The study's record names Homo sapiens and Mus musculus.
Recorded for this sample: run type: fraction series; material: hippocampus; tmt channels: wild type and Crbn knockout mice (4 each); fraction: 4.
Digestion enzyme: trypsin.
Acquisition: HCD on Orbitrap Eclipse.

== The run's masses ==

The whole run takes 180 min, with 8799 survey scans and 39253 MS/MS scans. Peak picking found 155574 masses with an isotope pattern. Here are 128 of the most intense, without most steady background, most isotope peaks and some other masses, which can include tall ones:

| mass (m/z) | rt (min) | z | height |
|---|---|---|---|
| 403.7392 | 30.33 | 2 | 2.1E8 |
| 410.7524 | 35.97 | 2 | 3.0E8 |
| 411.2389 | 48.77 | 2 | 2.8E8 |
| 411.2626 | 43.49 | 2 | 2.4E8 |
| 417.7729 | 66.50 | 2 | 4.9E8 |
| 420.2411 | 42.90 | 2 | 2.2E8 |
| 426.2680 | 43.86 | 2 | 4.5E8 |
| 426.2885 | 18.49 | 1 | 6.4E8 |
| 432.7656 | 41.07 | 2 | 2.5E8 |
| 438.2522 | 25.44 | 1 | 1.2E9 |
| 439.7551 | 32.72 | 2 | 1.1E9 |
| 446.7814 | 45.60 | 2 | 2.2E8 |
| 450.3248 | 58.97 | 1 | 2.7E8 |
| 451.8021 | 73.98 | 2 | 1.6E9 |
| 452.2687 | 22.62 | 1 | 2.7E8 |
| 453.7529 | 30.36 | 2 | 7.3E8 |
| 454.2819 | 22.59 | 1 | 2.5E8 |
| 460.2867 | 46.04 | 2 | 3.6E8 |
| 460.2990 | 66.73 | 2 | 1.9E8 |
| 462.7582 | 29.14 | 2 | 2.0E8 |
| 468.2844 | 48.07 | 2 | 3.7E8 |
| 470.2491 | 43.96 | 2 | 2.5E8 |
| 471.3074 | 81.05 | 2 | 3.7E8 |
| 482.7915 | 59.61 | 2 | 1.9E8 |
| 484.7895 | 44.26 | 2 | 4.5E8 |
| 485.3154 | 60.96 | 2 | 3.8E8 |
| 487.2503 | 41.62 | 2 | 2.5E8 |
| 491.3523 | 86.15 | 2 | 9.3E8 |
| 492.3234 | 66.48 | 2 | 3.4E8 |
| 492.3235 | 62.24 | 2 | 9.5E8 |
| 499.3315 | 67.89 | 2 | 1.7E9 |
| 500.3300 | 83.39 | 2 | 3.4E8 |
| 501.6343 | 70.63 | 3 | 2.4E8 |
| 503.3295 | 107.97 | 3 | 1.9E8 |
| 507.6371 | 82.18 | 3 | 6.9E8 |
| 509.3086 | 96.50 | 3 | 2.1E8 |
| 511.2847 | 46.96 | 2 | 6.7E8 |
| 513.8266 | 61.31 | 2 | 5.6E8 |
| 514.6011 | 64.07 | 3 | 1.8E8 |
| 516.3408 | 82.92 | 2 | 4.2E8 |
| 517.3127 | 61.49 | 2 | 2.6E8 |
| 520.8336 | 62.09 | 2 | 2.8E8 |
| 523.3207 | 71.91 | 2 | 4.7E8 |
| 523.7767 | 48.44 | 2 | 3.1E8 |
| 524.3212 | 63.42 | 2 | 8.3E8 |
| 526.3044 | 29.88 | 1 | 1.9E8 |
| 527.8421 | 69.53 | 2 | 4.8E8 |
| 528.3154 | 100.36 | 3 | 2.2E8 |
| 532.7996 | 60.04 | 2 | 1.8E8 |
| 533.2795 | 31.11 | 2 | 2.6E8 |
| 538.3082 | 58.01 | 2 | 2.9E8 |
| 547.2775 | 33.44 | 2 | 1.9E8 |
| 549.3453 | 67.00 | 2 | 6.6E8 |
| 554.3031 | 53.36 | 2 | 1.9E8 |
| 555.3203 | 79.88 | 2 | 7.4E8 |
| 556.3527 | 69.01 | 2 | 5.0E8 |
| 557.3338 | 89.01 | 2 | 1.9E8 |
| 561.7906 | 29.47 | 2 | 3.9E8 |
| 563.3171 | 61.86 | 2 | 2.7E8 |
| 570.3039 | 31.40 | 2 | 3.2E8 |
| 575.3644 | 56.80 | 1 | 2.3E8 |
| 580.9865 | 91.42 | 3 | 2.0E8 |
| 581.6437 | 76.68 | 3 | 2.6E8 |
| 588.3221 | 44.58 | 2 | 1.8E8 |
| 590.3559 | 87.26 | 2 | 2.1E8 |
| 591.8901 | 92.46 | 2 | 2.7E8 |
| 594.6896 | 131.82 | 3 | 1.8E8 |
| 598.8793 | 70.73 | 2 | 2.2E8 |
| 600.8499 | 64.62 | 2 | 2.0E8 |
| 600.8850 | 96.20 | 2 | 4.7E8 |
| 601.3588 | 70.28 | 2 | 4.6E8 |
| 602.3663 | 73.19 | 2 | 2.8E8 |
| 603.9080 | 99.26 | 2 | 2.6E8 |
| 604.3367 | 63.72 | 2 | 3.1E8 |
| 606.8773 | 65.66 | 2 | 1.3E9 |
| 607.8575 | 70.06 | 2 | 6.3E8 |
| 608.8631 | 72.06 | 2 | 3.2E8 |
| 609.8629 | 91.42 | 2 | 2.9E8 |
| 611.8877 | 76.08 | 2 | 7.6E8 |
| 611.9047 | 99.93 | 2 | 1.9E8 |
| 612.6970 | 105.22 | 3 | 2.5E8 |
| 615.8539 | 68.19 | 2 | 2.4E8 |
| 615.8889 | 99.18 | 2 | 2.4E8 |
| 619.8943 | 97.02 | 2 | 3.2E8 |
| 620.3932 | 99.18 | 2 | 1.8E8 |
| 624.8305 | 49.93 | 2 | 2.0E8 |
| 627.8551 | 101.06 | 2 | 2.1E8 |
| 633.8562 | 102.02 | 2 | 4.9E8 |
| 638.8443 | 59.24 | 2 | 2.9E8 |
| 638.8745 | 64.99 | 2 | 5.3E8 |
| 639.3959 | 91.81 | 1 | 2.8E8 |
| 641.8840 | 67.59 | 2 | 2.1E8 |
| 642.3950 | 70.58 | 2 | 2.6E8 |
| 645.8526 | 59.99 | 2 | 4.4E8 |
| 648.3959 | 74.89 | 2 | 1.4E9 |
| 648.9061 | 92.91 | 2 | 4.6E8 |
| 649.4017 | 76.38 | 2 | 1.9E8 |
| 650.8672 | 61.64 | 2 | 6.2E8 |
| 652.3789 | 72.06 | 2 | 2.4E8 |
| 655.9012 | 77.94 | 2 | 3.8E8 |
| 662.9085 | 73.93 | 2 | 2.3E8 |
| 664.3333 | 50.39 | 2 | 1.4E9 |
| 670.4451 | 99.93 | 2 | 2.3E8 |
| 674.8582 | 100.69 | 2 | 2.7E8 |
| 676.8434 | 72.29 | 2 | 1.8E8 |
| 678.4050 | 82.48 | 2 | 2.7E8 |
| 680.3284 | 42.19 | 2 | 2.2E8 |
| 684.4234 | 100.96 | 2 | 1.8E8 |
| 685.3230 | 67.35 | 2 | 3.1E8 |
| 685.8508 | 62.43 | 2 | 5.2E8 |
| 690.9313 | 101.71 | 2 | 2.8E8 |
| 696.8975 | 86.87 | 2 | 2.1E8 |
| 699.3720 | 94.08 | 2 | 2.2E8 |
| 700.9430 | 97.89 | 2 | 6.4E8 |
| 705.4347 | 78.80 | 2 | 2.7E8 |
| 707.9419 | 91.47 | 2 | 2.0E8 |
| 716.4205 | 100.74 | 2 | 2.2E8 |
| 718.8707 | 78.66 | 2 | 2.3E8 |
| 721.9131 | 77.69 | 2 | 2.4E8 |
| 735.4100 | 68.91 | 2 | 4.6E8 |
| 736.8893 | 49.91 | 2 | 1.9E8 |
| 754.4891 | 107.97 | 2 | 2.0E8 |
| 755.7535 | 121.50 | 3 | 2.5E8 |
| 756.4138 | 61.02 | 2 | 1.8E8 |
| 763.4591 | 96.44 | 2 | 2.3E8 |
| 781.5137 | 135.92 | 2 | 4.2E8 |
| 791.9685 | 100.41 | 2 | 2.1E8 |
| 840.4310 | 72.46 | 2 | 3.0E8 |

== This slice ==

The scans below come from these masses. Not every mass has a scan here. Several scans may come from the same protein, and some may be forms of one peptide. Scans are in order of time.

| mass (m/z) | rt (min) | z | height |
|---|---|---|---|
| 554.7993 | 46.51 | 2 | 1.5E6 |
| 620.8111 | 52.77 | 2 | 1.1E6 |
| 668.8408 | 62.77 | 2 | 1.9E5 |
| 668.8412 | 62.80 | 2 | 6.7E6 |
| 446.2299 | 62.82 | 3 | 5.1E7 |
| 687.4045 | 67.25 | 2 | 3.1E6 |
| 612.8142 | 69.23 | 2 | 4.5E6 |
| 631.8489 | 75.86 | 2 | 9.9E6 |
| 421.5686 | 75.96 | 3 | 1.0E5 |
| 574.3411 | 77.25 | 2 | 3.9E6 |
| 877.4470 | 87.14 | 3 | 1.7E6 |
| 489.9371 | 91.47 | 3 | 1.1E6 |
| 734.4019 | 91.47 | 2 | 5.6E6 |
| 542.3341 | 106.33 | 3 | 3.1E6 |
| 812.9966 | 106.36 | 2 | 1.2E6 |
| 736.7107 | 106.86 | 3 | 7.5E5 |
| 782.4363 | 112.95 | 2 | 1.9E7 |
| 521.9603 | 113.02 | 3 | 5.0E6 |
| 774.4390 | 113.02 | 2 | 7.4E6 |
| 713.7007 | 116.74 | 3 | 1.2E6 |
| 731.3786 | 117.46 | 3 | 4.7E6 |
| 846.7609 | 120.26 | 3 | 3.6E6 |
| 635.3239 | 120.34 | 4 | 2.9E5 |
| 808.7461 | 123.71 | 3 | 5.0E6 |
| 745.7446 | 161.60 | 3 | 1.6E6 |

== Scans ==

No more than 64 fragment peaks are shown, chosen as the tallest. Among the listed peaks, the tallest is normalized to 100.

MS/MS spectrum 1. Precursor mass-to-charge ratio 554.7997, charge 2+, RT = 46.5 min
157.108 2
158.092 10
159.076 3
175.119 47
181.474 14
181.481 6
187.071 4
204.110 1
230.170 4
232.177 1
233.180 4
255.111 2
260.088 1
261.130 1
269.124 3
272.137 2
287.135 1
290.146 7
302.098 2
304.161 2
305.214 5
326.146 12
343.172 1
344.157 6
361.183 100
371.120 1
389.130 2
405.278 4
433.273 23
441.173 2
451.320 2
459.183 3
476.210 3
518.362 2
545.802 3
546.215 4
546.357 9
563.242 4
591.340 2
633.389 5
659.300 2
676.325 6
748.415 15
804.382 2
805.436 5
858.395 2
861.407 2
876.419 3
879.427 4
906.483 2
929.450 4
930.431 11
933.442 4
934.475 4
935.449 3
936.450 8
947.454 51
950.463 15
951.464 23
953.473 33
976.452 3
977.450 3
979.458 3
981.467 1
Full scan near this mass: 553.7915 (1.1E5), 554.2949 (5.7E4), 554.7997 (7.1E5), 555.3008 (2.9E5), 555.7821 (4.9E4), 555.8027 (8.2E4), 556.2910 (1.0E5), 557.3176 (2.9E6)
Call: (tmtpro)-QISDGER [very high, 99%]
From: BAG family molecular chaperone regulator 2 (Bag2, Q91YN9)
Peak annotations:
- 157.108: y(1)-H2O
- 158.092: y(1)-NH3
- 159.076: GE-CO internal
- 175.119: y(1)
- 187.071: GE internal
- 260.088: SDG internal
- 287.135: y(2)-NH3
- 302.098: DGE internal
- 304.161: y(2)
- 305.214: tag ion
- 343.172: y(3)-H2O
- 344.157: y(3)-NH3
- 361.183: y(3)
- 389.130: SDGE internal
- 405.278: a(1)
- 433.273: b(1)
- 459.183: y(4)-NH3
- 476.210: y(4)
- 518.362: a(2)
- 546.215: y(5)-NH3
- 546.357: b(2)
- 563.242: y(5)
- 633.389: b(3)
- 659.300: y(6)-NH3
- 676.325: y(6)
- 748.415: b(4)
- 805.436: b(5)
- 906.483: a(6)
- 934.475: b(6)

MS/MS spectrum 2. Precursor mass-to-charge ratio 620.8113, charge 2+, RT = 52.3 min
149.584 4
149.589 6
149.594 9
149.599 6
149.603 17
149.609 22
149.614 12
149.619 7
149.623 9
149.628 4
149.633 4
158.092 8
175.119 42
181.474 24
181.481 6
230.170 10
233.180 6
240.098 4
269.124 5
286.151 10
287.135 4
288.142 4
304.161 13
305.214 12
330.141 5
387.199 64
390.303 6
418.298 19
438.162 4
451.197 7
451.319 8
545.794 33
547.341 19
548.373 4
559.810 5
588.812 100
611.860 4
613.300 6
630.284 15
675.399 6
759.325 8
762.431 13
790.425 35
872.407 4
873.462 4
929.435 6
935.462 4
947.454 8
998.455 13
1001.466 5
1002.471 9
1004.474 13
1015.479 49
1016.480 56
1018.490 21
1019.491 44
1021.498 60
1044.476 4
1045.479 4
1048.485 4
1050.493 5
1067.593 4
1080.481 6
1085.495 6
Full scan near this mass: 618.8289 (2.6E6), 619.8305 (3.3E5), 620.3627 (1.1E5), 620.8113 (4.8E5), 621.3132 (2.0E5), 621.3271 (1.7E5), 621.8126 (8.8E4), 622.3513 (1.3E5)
Call: (tmtpro)-LEQDM(ox)ER [very high, 99%]
From: Zinc finger CCCH domain-containing protein 15 (Zc3h15, Q3TIV5)
Peak annotations:
- 158.092: y(1)-NH3
- 175.119: y(1)
- 286.151: y(2)-H2O
- 287.135: y(2)-NH3
- 304.161: y(2)
- 305.214: tag ion
- 387.199: y(3)-CH4SO
- 390.303: a(1)
- 418.298: b(1)
- 451.197: y(3)
- 547.341: b(2)
- 588.812: parent-CH4SO²⁺
- 630.284: y(5)-CH4SO
- 675.399: b(3)
- 759.325: y(6)-CH4SO
- 762.431: a(4)
- 790.425: b(4)
- 873.462: b(5)-CH4SO
- 1048.485: b(6)-H2O

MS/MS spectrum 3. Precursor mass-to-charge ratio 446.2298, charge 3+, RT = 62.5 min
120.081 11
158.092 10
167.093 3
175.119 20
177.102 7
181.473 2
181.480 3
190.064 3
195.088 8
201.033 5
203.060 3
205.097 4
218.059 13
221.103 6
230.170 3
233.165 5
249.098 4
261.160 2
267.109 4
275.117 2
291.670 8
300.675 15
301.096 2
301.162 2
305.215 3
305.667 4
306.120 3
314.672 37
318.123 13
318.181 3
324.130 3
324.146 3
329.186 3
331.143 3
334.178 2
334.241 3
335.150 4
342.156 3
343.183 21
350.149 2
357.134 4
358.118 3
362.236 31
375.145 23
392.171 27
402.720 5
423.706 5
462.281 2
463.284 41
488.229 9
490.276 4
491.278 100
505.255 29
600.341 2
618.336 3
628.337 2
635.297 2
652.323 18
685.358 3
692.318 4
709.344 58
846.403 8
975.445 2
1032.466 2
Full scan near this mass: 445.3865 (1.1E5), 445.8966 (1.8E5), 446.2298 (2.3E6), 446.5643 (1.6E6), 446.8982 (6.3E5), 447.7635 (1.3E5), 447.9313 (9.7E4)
Call: (tmtpro)-GEHGFIGC(cam)R [very high, 99%]
From: Fascin (Fscn1, Q61553)
Peak annotations:
- 120.081: immonium F
- 158.092: y(1)-NH3
- 167.093: HG-CO internal
- 175.119: y(1)
- 177.102: GF-CO internal
- 190.064: GC(cam)-CO internal
- 195.088: HG internal
- 205.097: GF internal
- 218.059: GC(cam) internal
- 233.165: FI-CO internal
- 249.098: EH-H2O internal
- 261.160: FI internal
- 267.109: EH internal
- 305.215: tag ion
- 305.667: b(3)-H2O²⁺
- 306.120: EHG-H2O internal
- 314.672: b(3)²⁺
- 318.123: y(2)-NH3
- 318.181: GFI internal
- 324.130: EHG internal
- 331.143: IGC(cam) internal
- 334.178: b(4)-H2O²⁺
- 334.241: a(1)
- 335.150: y(2)
- 342.156: HGF internal
- 343.183: b(4)²⁺
- 362.236: b(1)
- 375.145: y(3)-NH3
- 392.171: y(3)
- 423.706: y(7)²⁺
- 463.284: a(2)
- 488.229: y(8)²⁺
- 491.278: b(2)
- 505.255: y(4)
- 600.341: a(3)
- 628.337: b(3)
- 635.297: y(5)-NH3
- 652.323: y(5)
- 685.358: b(4)
- 692.318: y(6)-NH3
- 709.344: y(6)
- 846.403: y(7)
- 975.445: y(8)

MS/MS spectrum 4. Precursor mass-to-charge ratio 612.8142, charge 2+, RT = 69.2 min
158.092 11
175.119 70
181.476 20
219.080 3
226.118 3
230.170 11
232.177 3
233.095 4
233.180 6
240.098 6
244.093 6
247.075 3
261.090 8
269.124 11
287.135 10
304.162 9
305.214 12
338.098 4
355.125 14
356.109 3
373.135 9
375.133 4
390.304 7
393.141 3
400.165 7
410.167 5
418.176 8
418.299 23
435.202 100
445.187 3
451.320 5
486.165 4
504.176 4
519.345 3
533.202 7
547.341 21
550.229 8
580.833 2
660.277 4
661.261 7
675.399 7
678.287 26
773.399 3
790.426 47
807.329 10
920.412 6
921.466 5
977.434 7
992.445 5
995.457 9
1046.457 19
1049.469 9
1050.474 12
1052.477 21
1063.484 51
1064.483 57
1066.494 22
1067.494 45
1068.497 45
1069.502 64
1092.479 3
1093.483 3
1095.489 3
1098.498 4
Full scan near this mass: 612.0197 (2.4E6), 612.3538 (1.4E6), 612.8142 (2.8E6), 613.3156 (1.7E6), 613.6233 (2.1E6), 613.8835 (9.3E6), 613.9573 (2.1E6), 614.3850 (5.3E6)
Relative to scan 2, the neutral mass is about 15.99 Da lighter. The peaks in common include that scan's b(1), b(2), b(3), b(4), y(1) and y(2). Shifted by that mass: that scan's y(3) to 435.202.
Call: (tmtpro)-LEQDMER [very high, 99%]
From: Zinc finger CCCH domain-containing protein 15 (Zc3h15, Q3TIV5)
Peak annotations:
- 158.092: y(1)-NH3
- 175.119: y(1)
- 219.080: DM-CO internal
- 233.095: ME-CO internal
- 244.093: QD internal
- 247.075: DM internal
- 261.090: ME internal
- 287.135: y(2)-NH3
- 304.162: y(2)
- 305.214: tag ion
- 355.125: EQD-H2O internal
- 373.135: EQD internal
- 375.133: QDM internal
- 390.304: a(1)
- 418.176: y(3)-NH3
- 418.299: b(1)
- 435.202: y(3)
- 504.176: EQDM internal
- 519.345: a(2)
- 533.202: y(4)-NH3
- 547.341: b(2)
- 550.229: y(4)
- 660.277: y(5)-H2O
- 661.261: y(5)-NH3
- 675.399: b(3)
- 678.287: y(5)
- 773.399: b(4)-NH3
- 790.426: b(4)
- 807.329: y(6)
- 921.466: b(5)

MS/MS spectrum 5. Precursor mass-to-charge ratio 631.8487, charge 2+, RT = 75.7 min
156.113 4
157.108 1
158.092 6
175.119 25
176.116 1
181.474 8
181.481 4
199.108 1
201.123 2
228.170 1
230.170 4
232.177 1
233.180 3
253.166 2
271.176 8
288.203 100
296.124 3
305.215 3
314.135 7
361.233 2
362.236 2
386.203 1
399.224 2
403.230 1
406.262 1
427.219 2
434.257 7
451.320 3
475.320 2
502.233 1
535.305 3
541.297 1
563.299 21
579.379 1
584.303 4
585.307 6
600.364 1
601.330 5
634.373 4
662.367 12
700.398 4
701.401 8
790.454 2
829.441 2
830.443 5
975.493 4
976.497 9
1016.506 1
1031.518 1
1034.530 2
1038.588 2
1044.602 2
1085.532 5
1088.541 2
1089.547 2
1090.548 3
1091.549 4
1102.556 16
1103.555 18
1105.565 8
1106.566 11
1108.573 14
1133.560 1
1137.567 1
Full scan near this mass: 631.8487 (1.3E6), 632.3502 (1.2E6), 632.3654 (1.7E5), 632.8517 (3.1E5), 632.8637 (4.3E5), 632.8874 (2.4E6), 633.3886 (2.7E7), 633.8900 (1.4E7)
Call: (tmtpro)-EEVPTDLR [very high, 99%]
From: BSD domain-containing protein 1 (Bsdc1, Q80Y55)
Peak annotations:
- 157.108: y(1)-H2O
- 158.092: y(1)-NH3
- 175.119: y(1)
- 199.108: PT internal
- 271.176: y(2)-NH3
- 288.203: y(2)
- 296.124: PTD-H2O internal
- 305.215: tag ion
- 314.135: PTD internal
- 386.203: y(3)-NH3
- 403.230: y(3)
- 406.262: a(1)
- 427.219: EVPT internal
- 434.257: b(1)
- 535.305: a(2)
- 563.299: b(2)
- 584.303: y(5)-NH3
- 601.330: y(5)
- 634.373: a(3)
- 662.367: b(3)
- 700.398: y(6)
- 829.441: y(7)
- 975.493: b(6)

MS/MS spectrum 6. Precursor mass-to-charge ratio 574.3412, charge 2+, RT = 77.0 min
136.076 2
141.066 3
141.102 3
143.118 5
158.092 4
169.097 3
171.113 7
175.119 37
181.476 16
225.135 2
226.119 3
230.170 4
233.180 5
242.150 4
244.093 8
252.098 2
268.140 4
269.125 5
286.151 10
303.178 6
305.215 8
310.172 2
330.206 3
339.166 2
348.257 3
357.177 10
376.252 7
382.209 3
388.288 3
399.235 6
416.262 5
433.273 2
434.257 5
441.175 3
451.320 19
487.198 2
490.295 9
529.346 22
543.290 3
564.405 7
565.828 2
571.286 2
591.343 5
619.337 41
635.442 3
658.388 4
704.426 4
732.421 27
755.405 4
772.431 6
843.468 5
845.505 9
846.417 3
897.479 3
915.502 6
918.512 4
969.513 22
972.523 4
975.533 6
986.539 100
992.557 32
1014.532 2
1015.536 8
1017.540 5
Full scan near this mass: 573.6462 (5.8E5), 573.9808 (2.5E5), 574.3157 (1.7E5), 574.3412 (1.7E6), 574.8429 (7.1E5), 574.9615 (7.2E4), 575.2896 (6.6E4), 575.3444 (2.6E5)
Call: (tmtpro)-ANELLQR [moderate, 70%] / (tmtpro)-ANEILQR [very low, 30%]
Mass alone cannot separate the I and L versions.
From: Inosine-5'-monophosphate dehydrogenase 2 (Impdh2, P24547) (or a close relative)
Peak annotations for the leading candidate:
- 158.092: y(1)-NH3
- 175.119: y(1)
- 286.151: y(2)-NH3
- 303.178: y(2)
- 305.215: tag ion
- 339.166: NEL-H2O internal
- 348.257: a(1)
- 357.177: NEL internal
- 376.252: b(1)
- 399.235: y(3)-NH3
- 416.262: y(3)
- 490.295: b(2)
- 529.346: y(4)
- 565.828: parent-NH3²⁺
- 591.343: a(3)
- 619.337: b(3)
- 658.388: y(5)
- 704.426: a(4)
- 732.421: b(4)
- 755.405: y(6)-NH3
- 772.431: y(6)
- 845.505: b(5)

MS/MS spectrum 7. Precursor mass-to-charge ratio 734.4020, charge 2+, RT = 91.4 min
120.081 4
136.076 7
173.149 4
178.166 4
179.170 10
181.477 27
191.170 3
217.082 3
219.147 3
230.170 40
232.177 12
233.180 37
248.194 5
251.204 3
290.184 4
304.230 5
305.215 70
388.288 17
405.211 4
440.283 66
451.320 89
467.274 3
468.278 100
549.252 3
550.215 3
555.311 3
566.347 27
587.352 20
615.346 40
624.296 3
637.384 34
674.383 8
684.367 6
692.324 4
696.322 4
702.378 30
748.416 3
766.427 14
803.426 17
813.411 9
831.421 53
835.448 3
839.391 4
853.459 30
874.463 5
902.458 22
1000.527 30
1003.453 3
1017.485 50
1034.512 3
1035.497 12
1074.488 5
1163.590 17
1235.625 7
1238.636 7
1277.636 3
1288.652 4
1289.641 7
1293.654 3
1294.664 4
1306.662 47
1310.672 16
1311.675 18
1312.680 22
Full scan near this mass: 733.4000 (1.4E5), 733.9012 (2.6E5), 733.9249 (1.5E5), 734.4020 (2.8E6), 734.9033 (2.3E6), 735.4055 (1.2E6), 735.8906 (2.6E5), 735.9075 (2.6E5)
Call: (tmtpro)-YFSEADK(tmtpro) [very high, 99%]
From: Inosine-5'-monophosphate dehydrogenase 2 (Impdh2, P24547)
Peak annotations:
- 120.081: immonium F
- 136.076: immonium Y
- 217.082: SE internal
- 305.215: tag ion
- 440.283: a(1)
- 451.320: y(1)
- 468.278: b(1)
- 566.347: y(2)
- 587.352: a(2)
- 615.346: b(2)
- 637.384: y(3)
- 674.383: a(3)
- 684.367: b(3)-H2O
- 702.378: b(3)
- 748.416: y(4)-H2O
- 766.427: y(4)
- 803.426: a(4)
- 813.411: b(4)-H2O
- 831.421: b(4)
- 835.448: y(5)-H2O
- 853.459: y(5)
- 874.463: a(5)
- 902.458: b(5)
- 1000.527: y(6)
- 1017.485: b(6)

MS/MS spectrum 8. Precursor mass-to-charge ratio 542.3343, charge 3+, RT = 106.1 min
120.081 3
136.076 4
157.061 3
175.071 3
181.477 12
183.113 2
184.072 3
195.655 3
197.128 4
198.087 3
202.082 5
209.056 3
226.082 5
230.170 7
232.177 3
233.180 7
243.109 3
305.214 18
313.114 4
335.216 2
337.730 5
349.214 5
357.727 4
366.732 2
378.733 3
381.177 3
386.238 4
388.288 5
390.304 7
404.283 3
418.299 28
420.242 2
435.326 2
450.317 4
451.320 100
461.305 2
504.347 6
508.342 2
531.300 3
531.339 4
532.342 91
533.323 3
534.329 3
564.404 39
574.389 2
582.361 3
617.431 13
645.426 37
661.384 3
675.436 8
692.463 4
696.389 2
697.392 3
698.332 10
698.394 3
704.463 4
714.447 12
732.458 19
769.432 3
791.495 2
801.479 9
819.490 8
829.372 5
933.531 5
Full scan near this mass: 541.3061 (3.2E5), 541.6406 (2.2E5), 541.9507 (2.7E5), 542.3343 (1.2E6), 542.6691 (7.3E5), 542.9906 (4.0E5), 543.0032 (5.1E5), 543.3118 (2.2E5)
Call: (tmtpro)-LNLSSNQLK(tmtpro) [very high, 99%]
From: Leucine-rich repeat-containing protein 40 (Lrrc40, Q9CRC8)
Peak annotations:
- 157.061: SS-H2O internal
- 175.071: SS internal
- 184.072: SN-H2O internal
- 202.082: SN internal
- 243.109: NQ internal
- 305.214: tag ion
- 390.304: a(1)
- 418.299: b(1)
- 451.320: y(1)
- 504.347: a(2)
- 532.342: b(2)
- 564.404: y(2)
- 617.431: a(3)
- 645.426: b(3)
- 675.436: y(3)-NH3
- 692.463: y(3)
- 704.463: a(4)
- 714.447: b(4)-H2O
- 732.458: b(4)
- 791.495: a(5)
- 801.479: b(5)-H2O
- 819.490: b(5)
- 933.531: b(6)

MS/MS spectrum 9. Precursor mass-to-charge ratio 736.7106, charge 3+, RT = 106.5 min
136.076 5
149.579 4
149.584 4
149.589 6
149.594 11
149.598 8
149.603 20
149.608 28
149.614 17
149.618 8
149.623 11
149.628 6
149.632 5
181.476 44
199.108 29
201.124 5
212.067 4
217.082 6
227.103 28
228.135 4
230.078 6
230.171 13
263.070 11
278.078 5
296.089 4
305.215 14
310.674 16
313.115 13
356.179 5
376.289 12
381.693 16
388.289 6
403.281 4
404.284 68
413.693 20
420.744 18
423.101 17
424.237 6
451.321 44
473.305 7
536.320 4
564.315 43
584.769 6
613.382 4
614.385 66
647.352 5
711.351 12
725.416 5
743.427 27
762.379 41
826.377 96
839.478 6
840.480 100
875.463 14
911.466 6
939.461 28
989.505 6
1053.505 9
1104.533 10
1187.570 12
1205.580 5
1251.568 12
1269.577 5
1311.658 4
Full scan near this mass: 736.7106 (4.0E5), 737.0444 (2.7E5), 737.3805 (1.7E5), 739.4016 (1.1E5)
Call: (tmtpro)-VC(cam)M(ox)DLNDTVPEYK(tmtpro) [very high, 99%]
From: Guanine deaminase (Gda, Q9R111)
Peak annotations:
- 136.076: immonium Y
- 199.108: PE-CO internal
- 201.124: TV internal
- 217.082: DT internal
- 227.103: PE internal
- 228.135: LN internal
- 230.078: ND internal
- 263.070: M(ox)D internal
- 305.215: tag ion
- 376.289: a(1)
- 404.284: b(1)
- 420.744: y(4)²⁺
- 423.101: C(cam)M(ox)D internal
- 451.321: y(1)
- 536.320: a(2)
- 564.315: b(2)
- 614.385: y(2)
- 647.352: b(3)-CH4SO
- 711.351: b(3)
- 725.416: y(3)-H2O
- 743.427: y(3)
- 762.379: b(4)-CH4SO
- 826.377: b(4)
- 840.480: y(4)
- 875.463: b(5)-CH4SO
- 911.466: a(5)
- 939.461: b(5)
- 989.505: b(6)-CH4SO
- 1053.505: b(6)
- 1104.533: b(7)-CH4SO
- 1205.580: b(8)-CH4SO
- 1251.568: b(8)-H2O
- 1269.577: b(8)

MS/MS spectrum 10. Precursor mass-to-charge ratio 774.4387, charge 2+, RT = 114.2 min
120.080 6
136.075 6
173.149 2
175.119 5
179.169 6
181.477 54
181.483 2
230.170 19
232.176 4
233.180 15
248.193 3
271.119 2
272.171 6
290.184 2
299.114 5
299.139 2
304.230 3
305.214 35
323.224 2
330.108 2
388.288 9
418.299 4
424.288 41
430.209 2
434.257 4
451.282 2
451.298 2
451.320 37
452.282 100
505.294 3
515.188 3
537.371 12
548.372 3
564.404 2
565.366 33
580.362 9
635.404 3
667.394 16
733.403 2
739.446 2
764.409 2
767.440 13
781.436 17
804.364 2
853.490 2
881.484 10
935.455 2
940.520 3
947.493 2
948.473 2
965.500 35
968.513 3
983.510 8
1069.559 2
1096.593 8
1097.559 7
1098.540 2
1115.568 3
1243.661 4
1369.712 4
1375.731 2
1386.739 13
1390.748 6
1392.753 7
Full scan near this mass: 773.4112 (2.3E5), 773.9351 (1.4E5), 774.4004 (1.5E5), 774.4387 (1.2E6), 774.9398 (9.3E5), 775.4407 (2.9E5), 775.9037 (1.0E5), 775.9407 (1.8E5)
Call: (tmtpro)-FIQMGSEK(tmtpro) [high, 90%]
From: Pantothenate kinase 1 (Pank1, Q8K4K6)
Peak annotations:
- 120.080: immonium F
- 305.214: tag ion
- 424.288: a(1)
- 430.209: IQMG internal
- 451.320: y(1)
- 452.282: b(1)
- 537.371: a(2)
- 565.366: b(2)
- 580.362: y(2)
- 667.394: y(3)
- 853.490: a(5)
- 881.484: b(5)
- 940.520: a(6)
- 965.500: y(6)-H2O
- 968.513: b(6)
- 983.510: y(6)
- 1069.559: a(7)
- 1096.593: y(7)
- 1097.559: b(7)

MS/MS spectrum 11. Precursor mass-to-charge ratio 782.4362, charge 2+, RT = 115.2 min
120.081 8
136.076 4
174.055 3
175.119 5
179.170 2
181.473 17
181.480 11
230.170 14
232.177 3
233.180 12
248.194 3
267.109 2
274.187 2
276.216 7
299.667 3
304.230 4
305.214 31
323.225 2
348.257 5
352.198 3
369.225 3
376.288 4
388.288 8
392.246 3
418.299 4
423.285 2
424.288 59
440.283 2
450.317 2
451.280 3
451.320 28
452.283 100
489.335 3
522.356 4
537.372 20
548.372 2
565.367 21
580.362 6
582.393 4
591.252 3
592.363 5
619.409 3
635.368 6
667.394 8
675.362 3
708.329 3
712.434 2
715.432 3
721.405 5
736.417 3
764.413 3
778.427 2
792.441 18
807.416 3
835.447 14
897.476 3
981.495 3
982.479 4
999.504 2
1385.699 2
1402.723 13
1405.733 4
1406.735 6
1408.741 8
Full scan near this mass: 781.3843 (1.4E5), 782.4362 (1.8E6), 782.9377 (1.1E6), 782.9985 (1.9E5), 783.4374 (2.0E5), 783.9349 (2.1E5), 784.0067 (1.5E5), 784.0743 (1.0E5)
Relative to scan 10, this peptide measures about 15.99 Da heavier. Recurring here: scan 10's b(1), b(2), y(1), y(2) and y(3). Moved by the same mass: scan 10's b(5) to 897.476, y(6) to 999.504.
Call: (tmtpro)-FIQM(ox)GSEK(tmtpro) [high, 95%]
From: Pantothenate kinase 1 (Pank1, Q8K4K6)
Peak annotations:
- 120.081: immonium F
- 305.214: tag ion
- 424.288: a(1)
- 451.320: y(1)
- 452.283: b(1)
- 537.372: a(2)
- 565.367: b(2)
- 580.362: y(2)
- 667.394: y(3)
- 897.476: b(5)
- 981.495: y(6)-H2O
- 982.479: y(6)-NH3
- 999.504: y(6)

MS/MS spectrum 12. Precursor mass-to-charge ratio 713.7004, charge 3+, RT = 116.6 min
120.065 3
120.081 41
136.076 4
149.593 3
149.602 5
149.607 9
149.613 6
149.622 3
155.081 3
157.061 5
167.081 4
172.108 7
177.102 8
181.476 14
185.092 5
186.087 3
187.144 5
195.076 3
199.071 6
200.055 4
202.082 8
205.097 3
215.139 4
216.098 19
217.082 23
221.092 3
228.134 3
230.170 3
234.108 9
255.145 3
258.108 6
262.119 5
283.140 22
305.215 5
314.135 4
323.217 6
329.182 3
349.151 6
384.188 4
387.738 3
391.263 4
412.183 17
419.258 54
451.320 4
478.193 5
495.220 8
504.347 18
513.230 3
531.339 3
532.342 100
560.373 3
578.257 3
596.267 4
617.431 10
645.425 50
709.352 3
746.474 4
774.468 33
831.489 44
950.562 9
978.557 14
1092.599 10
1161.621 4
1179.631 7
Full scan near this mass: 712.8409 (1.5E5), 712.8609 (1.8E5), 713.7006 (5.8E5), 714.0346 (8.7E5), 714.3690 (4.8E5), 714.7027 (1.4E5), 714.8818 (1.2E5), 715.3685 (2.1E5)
Call: (tmtpro)-NLIEGFNSPGQETTLNT [very high, 99%]
From: MAP7 domain-containing protein 2 (Map7d2, A2AG50)
Peak annotations:
- 120.065: y(1)
- 120.081: immonium F
- 155.081: PG internal
- 167.081: SP-H2O internal
- 177.102: GF-CO internal
- 185.092: SP internal
- 186.087: GQ internal
- 187.144: TL-CO internal
- 202.082: NS internal
- 205.097: GF internal
- 215.139: TL internal
- 216.098: y(2)-H2O
- 217.082: y(2)-NH3
- 228.134: LN internal
- 234.108: y(2)
- 258.108: QE internal
- 262.119: FN internal
- 283.140: PGQ internal
- 305.215: tag ion
- 329.182: y(3)-H2O
- 349.151: FNS internal
- 391.263: a(1)
- 412.183: PGQE internal
- 419.258: b(1)
- 504.347: a(2)
- 513.230: PGQET internal
- 532.342: b(2)
- 617.431: a(3)
- 645.425: b(3)
- 746.474: a(4)
- 774.468: b(4)
- 831.489: b(5)
- 950.562: a(6)
- 978.557: b(6)
- 1092.599: b(7)
- 1161.621: b(8)-H2O
- 1179.631: b(8)

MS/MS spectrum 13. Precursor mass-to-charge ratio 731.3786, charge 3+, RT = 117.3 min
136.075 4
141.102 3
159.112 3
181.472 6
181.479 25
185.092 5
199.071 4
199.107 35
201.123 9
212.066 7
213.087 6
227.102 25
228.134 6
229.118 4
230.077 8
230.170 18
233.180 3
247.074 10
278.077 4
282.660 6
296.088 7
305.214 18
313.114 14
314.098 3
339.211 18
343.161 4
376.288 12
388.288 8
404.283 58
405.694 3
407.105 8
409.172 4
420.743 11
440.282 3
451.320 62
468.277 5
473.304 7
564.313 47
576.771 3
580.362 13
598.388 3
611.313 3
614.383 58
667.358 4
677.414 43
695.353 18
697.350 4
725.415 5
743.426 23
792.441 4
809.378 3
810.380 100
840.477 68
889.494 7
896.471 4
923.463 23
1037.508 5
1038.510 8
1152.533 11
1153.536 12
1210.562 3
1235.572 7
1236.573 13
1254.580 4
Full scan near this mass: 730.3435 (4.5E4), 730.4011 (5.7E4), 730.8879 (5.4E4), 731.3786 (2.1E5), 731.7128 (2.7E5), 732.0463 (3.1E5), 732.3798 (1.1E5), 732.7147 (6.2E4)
Relative to scan 9, this peptide measures about 16.00 Da lighter. The peaks in common include that scan's b(1), b(2), y(1), y(2), y(3), y(4) and y(4)²⁺. Moved by the same mass: scan 9's b(3) to 695.353, b(4) to 810.380, b(5) to 923.463, b(6) to 1037.508.
Call: (tmtpro)-VC(cam)MDLNDTVPEYK(tmtpro) [very high, 99%]
From: Guanine deaminase (Gda, Q9R111)
Peak annotations:
- 136.075: immonium Y
- 199.107: PE-CO internal
- 201.123: TV internal
- 227.102: PE internal
- 228.134: LN internal
- 229.118: DL internal
- 230.077: ND internal
- 247.074: MD internal
- 305.214: tag ion
- 343.161: DLN internal
- 376.288: a(1)
- 404.283: b(1)
- 407.105: C(cam)MD internal
- 420.743: y(4)²⁺
- 451.320: y(1)
- 564.313: b(2)
- 614.383: y(2)
- 667.358: a(3)
- 695.353: b(3)
- 725.415: y(3)-H2O
- 743.426: y(3)
- 810.380: b(4)
- 840.477: y(4)
- 923.463: b(5)
- 1037.508: b(6)
- 1152.533: b(7)
- 1153.536: b(7) iso1
- 1235.572: b(8)-H2O

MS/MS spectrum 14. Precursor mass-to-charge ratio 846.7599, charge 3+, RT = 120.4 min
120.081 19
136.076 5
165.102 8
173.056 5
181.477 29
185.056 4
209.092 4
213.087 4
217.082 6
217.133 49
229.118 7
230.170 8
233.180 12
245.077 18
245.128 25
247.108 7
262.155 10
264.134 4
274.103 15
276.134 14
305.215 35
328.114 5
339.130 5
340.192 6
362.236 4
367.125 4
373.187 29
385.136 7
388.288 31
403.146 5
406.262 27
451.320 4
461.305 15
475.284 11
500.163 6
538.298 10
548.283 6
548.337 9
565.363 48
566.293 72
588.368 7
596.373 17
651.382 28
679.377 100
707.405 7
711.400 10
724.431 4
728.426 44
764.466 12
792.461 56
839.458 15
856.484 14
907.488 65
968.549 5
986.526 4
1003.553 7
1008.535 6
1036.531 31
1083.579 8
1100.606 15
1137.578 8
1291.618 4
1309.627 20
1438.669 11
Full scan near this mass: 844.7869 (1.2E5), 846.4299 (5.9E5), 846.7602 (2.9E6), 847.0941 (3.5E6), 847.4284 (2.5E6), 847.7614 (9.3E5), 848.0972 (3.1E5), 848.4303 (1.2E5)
Call: (tmtpro)-TC(cam)LLN(deam)ETGDEPFQYK(tmtpro)N [very high, 99%]
From: Glutamine synthetase (Glul, P15105)
Peak annotations:
- 120.081: immonium F
- 136.076: immonium Y
- 173.056: GD internal
- 217.082: N(deam)E-CO internal
- 217.133: PF-CO internal
- 229.118: LN(deam) internal
- 245.077: N(deam)E internal
- 245.128: PF internal
- 274.103: TGD internal
- 276.134: FQ internal
- 305.215: tag ion
- 373.187: PFQ internal
- 403.146: N(deam)ETG internal
- 406.262: b(1)
- 538.298: a(2)
- 548.283: b(2)-H2O
- 548.337: y(2)-NH3
- 565.363: y(2)
- 566.293: b(2)
- 596.373: YK(tmtpro) internal
- 651.382: a(3)
- 679.377: b(3)
- 711.400: y(3)-NH3
- 724.431: QYK(tmtpro) internal
- 728.426: y(3)
- 764.466: a(4)
- 792.461: b(4)
- 839.458: y(4)-NH3
- 856.484: y(4)
- 907.488: b(5)
- 968.549: PFQYK(tmtpro) internal
- 986.526: y(5)-NH3
- 1003.553: y(5)
- 1008.535: a(6)
- 1036.531: b(6)
- 1083.579: y(6)-NH3
- 1100.606: y(6)
- 1137.578: b(7)
- 1291.618: b(9)-H2O
- 1309.627: b(9)
- 1438.669: b(10)

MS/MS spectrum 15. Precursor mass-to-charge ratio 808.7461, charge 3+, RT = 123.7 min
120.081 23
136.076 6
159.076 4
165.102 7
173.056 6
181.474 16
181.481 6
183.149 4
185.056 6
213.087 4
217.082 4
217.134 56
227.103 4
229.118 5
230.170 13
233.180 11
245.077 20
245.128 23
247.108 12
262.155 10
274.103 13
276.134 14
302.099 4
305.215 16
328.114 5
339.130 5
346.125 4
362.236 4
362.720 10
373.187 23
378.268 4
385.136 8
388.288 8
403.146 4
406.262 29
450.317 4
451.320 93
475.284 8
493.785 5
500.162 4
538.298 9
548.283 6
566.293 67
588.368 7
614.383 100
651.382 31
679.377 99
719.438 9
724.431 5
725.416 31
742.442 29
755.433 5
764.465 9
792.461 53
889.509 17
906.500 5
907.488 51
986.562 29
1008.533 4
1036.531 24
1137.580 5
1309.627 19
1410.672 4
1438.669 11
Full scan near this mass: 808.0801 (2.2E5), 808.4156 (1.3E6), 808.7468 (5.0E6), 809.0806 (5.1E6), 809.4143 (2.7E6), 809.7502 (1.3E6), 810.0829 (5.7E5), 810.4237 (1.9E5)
Relative to scan 14, the neutral mass is about 114.04 Da lighter. The peaks in common include scan 14's b(2), b(3), b(4), b(5), b(6), b(7), b(9) and b(10). Moved by the same mass: that scan's y(2) to 451.320 (y(1) here), y(3) to 614.383 (y(2) here), y(4) to 742.442 (y(3) here), y(5) to 889.509 (y(4) here), y(6) to 986.562 (y(5) here).
Call: (tmtpro)-TC(cam)LLN(deam)ETGDEPFQYK(tmtpro) [very high, 99%]
From: Glutamine synthetase (Glul, P15105)
Peak annotations:
- 120.081: immonium F
- 136.076: immonium Y
- 159.076: TG internal
- 173.056: GD internal
- 217.082: N(deam)E-CO internal
- 217.134: PF-CO internal
- 227.103: EP internal
- 229.118: LN(deam) internal
- 245.077: N(deam)E internal
- 245.128: PF internal
- 274.103: TGD internal
- 276.134: FQ internal
- 302.099: GDE internal
- 305.215: tag ion
- 328.114: N(deam)ET-H2O internal
- 346.125: N(deam)ET internal
- 373.187: PFQ internal
- 378.268: a(1)
- 403.146: N(deam)ETG internal
- 406.262: b(1)
- 451.320: y(1)
- 493.785: y(5)²⁺
- 538.298: a(2)
- 548.283: b(2)-H2O
- 566.293: b(2)
- 614.383: y(2)
- 651.382: a(3)
- 679.377: b(3)
- 724.431: y(3)-H2O
- 725.416: y(3)-NH3
- 742.442: y(3)
- 764.465: a(4)
- 792.461: b(4)
- 889.509: y(4)
- 907.488: b(5)
- 986.562: y(5)
- 1008.533: a(6)
- 1036.531: b(6)
- 1137.580: b(7)
- 1309.627: b(9)
- 1410.672: a(10)
- 1438.669: b(10)

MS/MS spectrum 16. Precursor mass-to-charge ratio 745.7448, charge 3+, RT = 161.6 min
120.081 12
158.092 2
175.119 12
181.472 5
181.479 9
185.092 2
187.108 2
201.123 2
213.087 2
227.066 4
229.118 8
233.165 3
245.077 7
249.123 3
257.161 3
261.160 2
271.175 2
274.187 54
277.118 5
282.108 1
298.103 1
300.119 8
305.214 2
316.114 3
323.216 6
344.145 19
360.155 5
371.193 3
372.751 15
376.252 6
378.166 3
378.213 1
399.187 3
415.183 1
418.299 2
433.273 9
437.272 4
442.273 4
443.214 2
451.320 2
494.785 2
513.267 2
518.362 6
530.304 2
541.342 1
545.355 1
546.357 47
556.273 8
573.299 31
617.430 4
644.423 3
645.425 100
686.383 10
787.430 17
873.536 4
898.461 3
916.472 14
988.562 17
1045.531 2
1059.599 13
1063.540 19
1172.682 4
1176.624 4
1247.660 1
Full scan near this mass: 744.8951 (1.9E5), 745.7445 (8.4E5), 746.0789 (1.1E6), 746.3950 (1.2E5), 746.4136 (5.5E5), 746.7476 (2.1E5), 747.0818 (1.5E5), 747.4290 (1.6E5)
Call: (tmtpro)-AGLVVEDALFETLPSDVR [very high, 99%]
From: Volume-regulated anion channel subunit LRRC8C (Lrrc8c, Q8R502)
Peak annotations:
- 120.081: immonium F
- 158.092: y(1)-NH3
- 175.119: y(1)
- 185.092: PS internal
- 201.123: VE-CO internal
- 227.066: ED-H2O internal
- 229.118: VE internal
- 233.165: LF-CO internal
- 245.077: ED internal
- 249.123: FE-CO internal
- 257.161: y(2)-NH3
- 261.160: LF internal
- 274.187: y(2)
- 277.118: FE internal
- 282.108: PSD-H2O internal
- 298.103: EDA-H2O internal
- 300.119: PSD internal
- 305.214: tag ion
- 316.114: EDA internal
- 344.145: VED internal
- 360.155: FET-H2O internal
- 376.252: b(1)
- 378.166: FET internal
- 399.187: PSDV internal
- 415.183: VEDA internal
- 433.273: b(2)
- 443.214: VVED internal
- 518.362: a(3)
- 546.357: b(3)
- 556.273: y(5)-NH3
- 573.299: y(5)
- 617.430: a(4)
- 645.425: b(4)
- 686.383: y(6)
- 787.430: y(7)
- 873.536: b(6)
- 898.461: y(8)-H2O
- 916.472: y(8)
- 988.562: b(7)
- 1045.531: y(9)-H2O
- 1059.599: b(8)
- 1063.540: y(9)
- 1172.682: b(9)
- 1176.624: y(10)
- 1247.660: y(11)

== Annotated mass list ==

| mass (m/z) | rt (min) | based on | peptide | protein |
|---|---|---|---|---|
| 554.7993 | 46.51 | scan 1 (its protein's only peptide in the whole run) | (tmtpro)-QISDGER | Bag2 (rests on one peptide) |
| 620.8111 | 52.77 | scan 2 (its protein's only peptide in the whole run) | (tmtpro)-LEQDM(ox)ER | Zc3h15 (rests on one peptide) |
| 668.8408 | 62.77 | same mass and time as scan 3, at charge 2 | (tmtpro)-GEHGFIGC(cam)R | Fscn1 |
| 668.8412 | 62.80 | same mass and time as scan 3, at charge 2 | (tmtpro)-GEHGFIGC(cam)R | Fscn1 |
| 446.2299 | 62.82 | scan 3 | (tmtpro)-GEHGFIGC(cam)R | Fscn1 |
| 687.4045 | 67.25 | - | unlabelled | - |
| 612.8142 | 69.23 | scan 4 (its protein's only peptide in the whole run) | (tmtpro)-LEQDMER | Zc3h15 (rests on one peptide) |
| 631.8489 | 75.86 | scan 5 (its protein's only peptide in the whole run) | (tmtpro)-EEVPTDLR | Bsdc1 (rests on one peptide) |
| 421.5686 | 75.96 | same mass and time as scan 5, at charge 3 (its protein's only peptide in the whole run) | (tmtpro)-EEVPTDLR | Bsdc1 (rests on one peptide) |
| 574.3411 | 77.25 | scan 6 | (tmtpro)-ANELLQR (I or L uncertain) | Impdh2 (or a close relative) |
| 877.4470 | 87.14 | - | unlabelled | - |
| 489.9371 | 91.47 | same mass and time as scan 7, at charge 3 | (tmtpro)-YFSEADK(tmtpro) | Impdh2 |
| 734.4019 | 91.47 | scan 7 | (tmtpro)-YFSEADK(tmtpro) | Impdh2 |
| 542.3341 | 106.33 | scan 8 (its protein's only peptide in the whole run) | (tmtpro)-LNLSSNQLK(tmtpro) | Lrrc40 (rests on one peptide) |
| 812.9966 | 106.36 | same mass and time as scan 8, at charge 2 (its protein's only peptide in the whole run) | (tmtpro)-LNLSSNQLK(tmtpro) | Lrrc40 (rests on one peptide) |
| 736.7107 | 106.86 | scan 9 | (tmtpro)-VC(cam)M(ox)DLNDTVPEYK(tmtpro) | Gda |
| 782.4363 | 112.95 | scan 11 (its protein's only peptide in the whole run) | (tmtpro)-FIQM(ox)GSEK(tmtpro) | Pank1 (rests on one peptide) |
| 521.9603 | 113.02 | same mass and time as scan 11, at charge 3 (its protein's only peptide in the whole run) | (tmtpro)-FIQM(ox)GSEK(tmtpro) | Pank1 (rests on one peptide) |
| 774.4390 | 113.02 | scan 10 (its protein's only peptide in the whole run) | (tmtpro)-FIQMGSEK(tmtpro) | Pank1 (rests on one peptide) |
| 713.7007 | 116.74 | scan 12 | (tmtpro)-NLIEGFNSPGQETTLNT | Map7d2 |
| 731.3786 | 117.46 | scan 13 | (tmtpro)-VC(cam)MDLNDTVPEYK(tmtpro) | Gda |
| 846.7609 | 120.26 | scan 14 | (tmtpro)-TC(cam)LLN(deam)ETGDEPFQYK(tmtpro)N | Glul |
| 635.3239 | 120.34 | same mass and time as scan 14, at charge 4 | (tmtpro)-TC(cam)LLN(deam)ETGDEPFQYK(tmtpro)N | Glul |
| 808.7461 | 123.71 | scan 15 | (tmtpro)-TC(cam)LLN(deam)ETGDEPFQYK(tmtpro) | Glul |
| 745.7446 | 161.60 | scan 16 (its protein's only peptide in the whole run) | (tmtpro)-AGLVVEDALFETLPSDVR | Lrrc8c (rests on one peptide) |

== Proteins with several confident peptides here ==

- Scans 6 and 7: 2 peptides of Inosine-5'-monophosphate dehydrogenase 2 (Impdh2, P24547). These scans cover residues 197-203 and 430-436 of its 514 residues. 1 of the peptides could also come from a close relative.
- Scans 14 and 15: 2 peptides of Glutamine synthetase (Glul, P15105). These scans cover residues 358-373 of its 373 residues.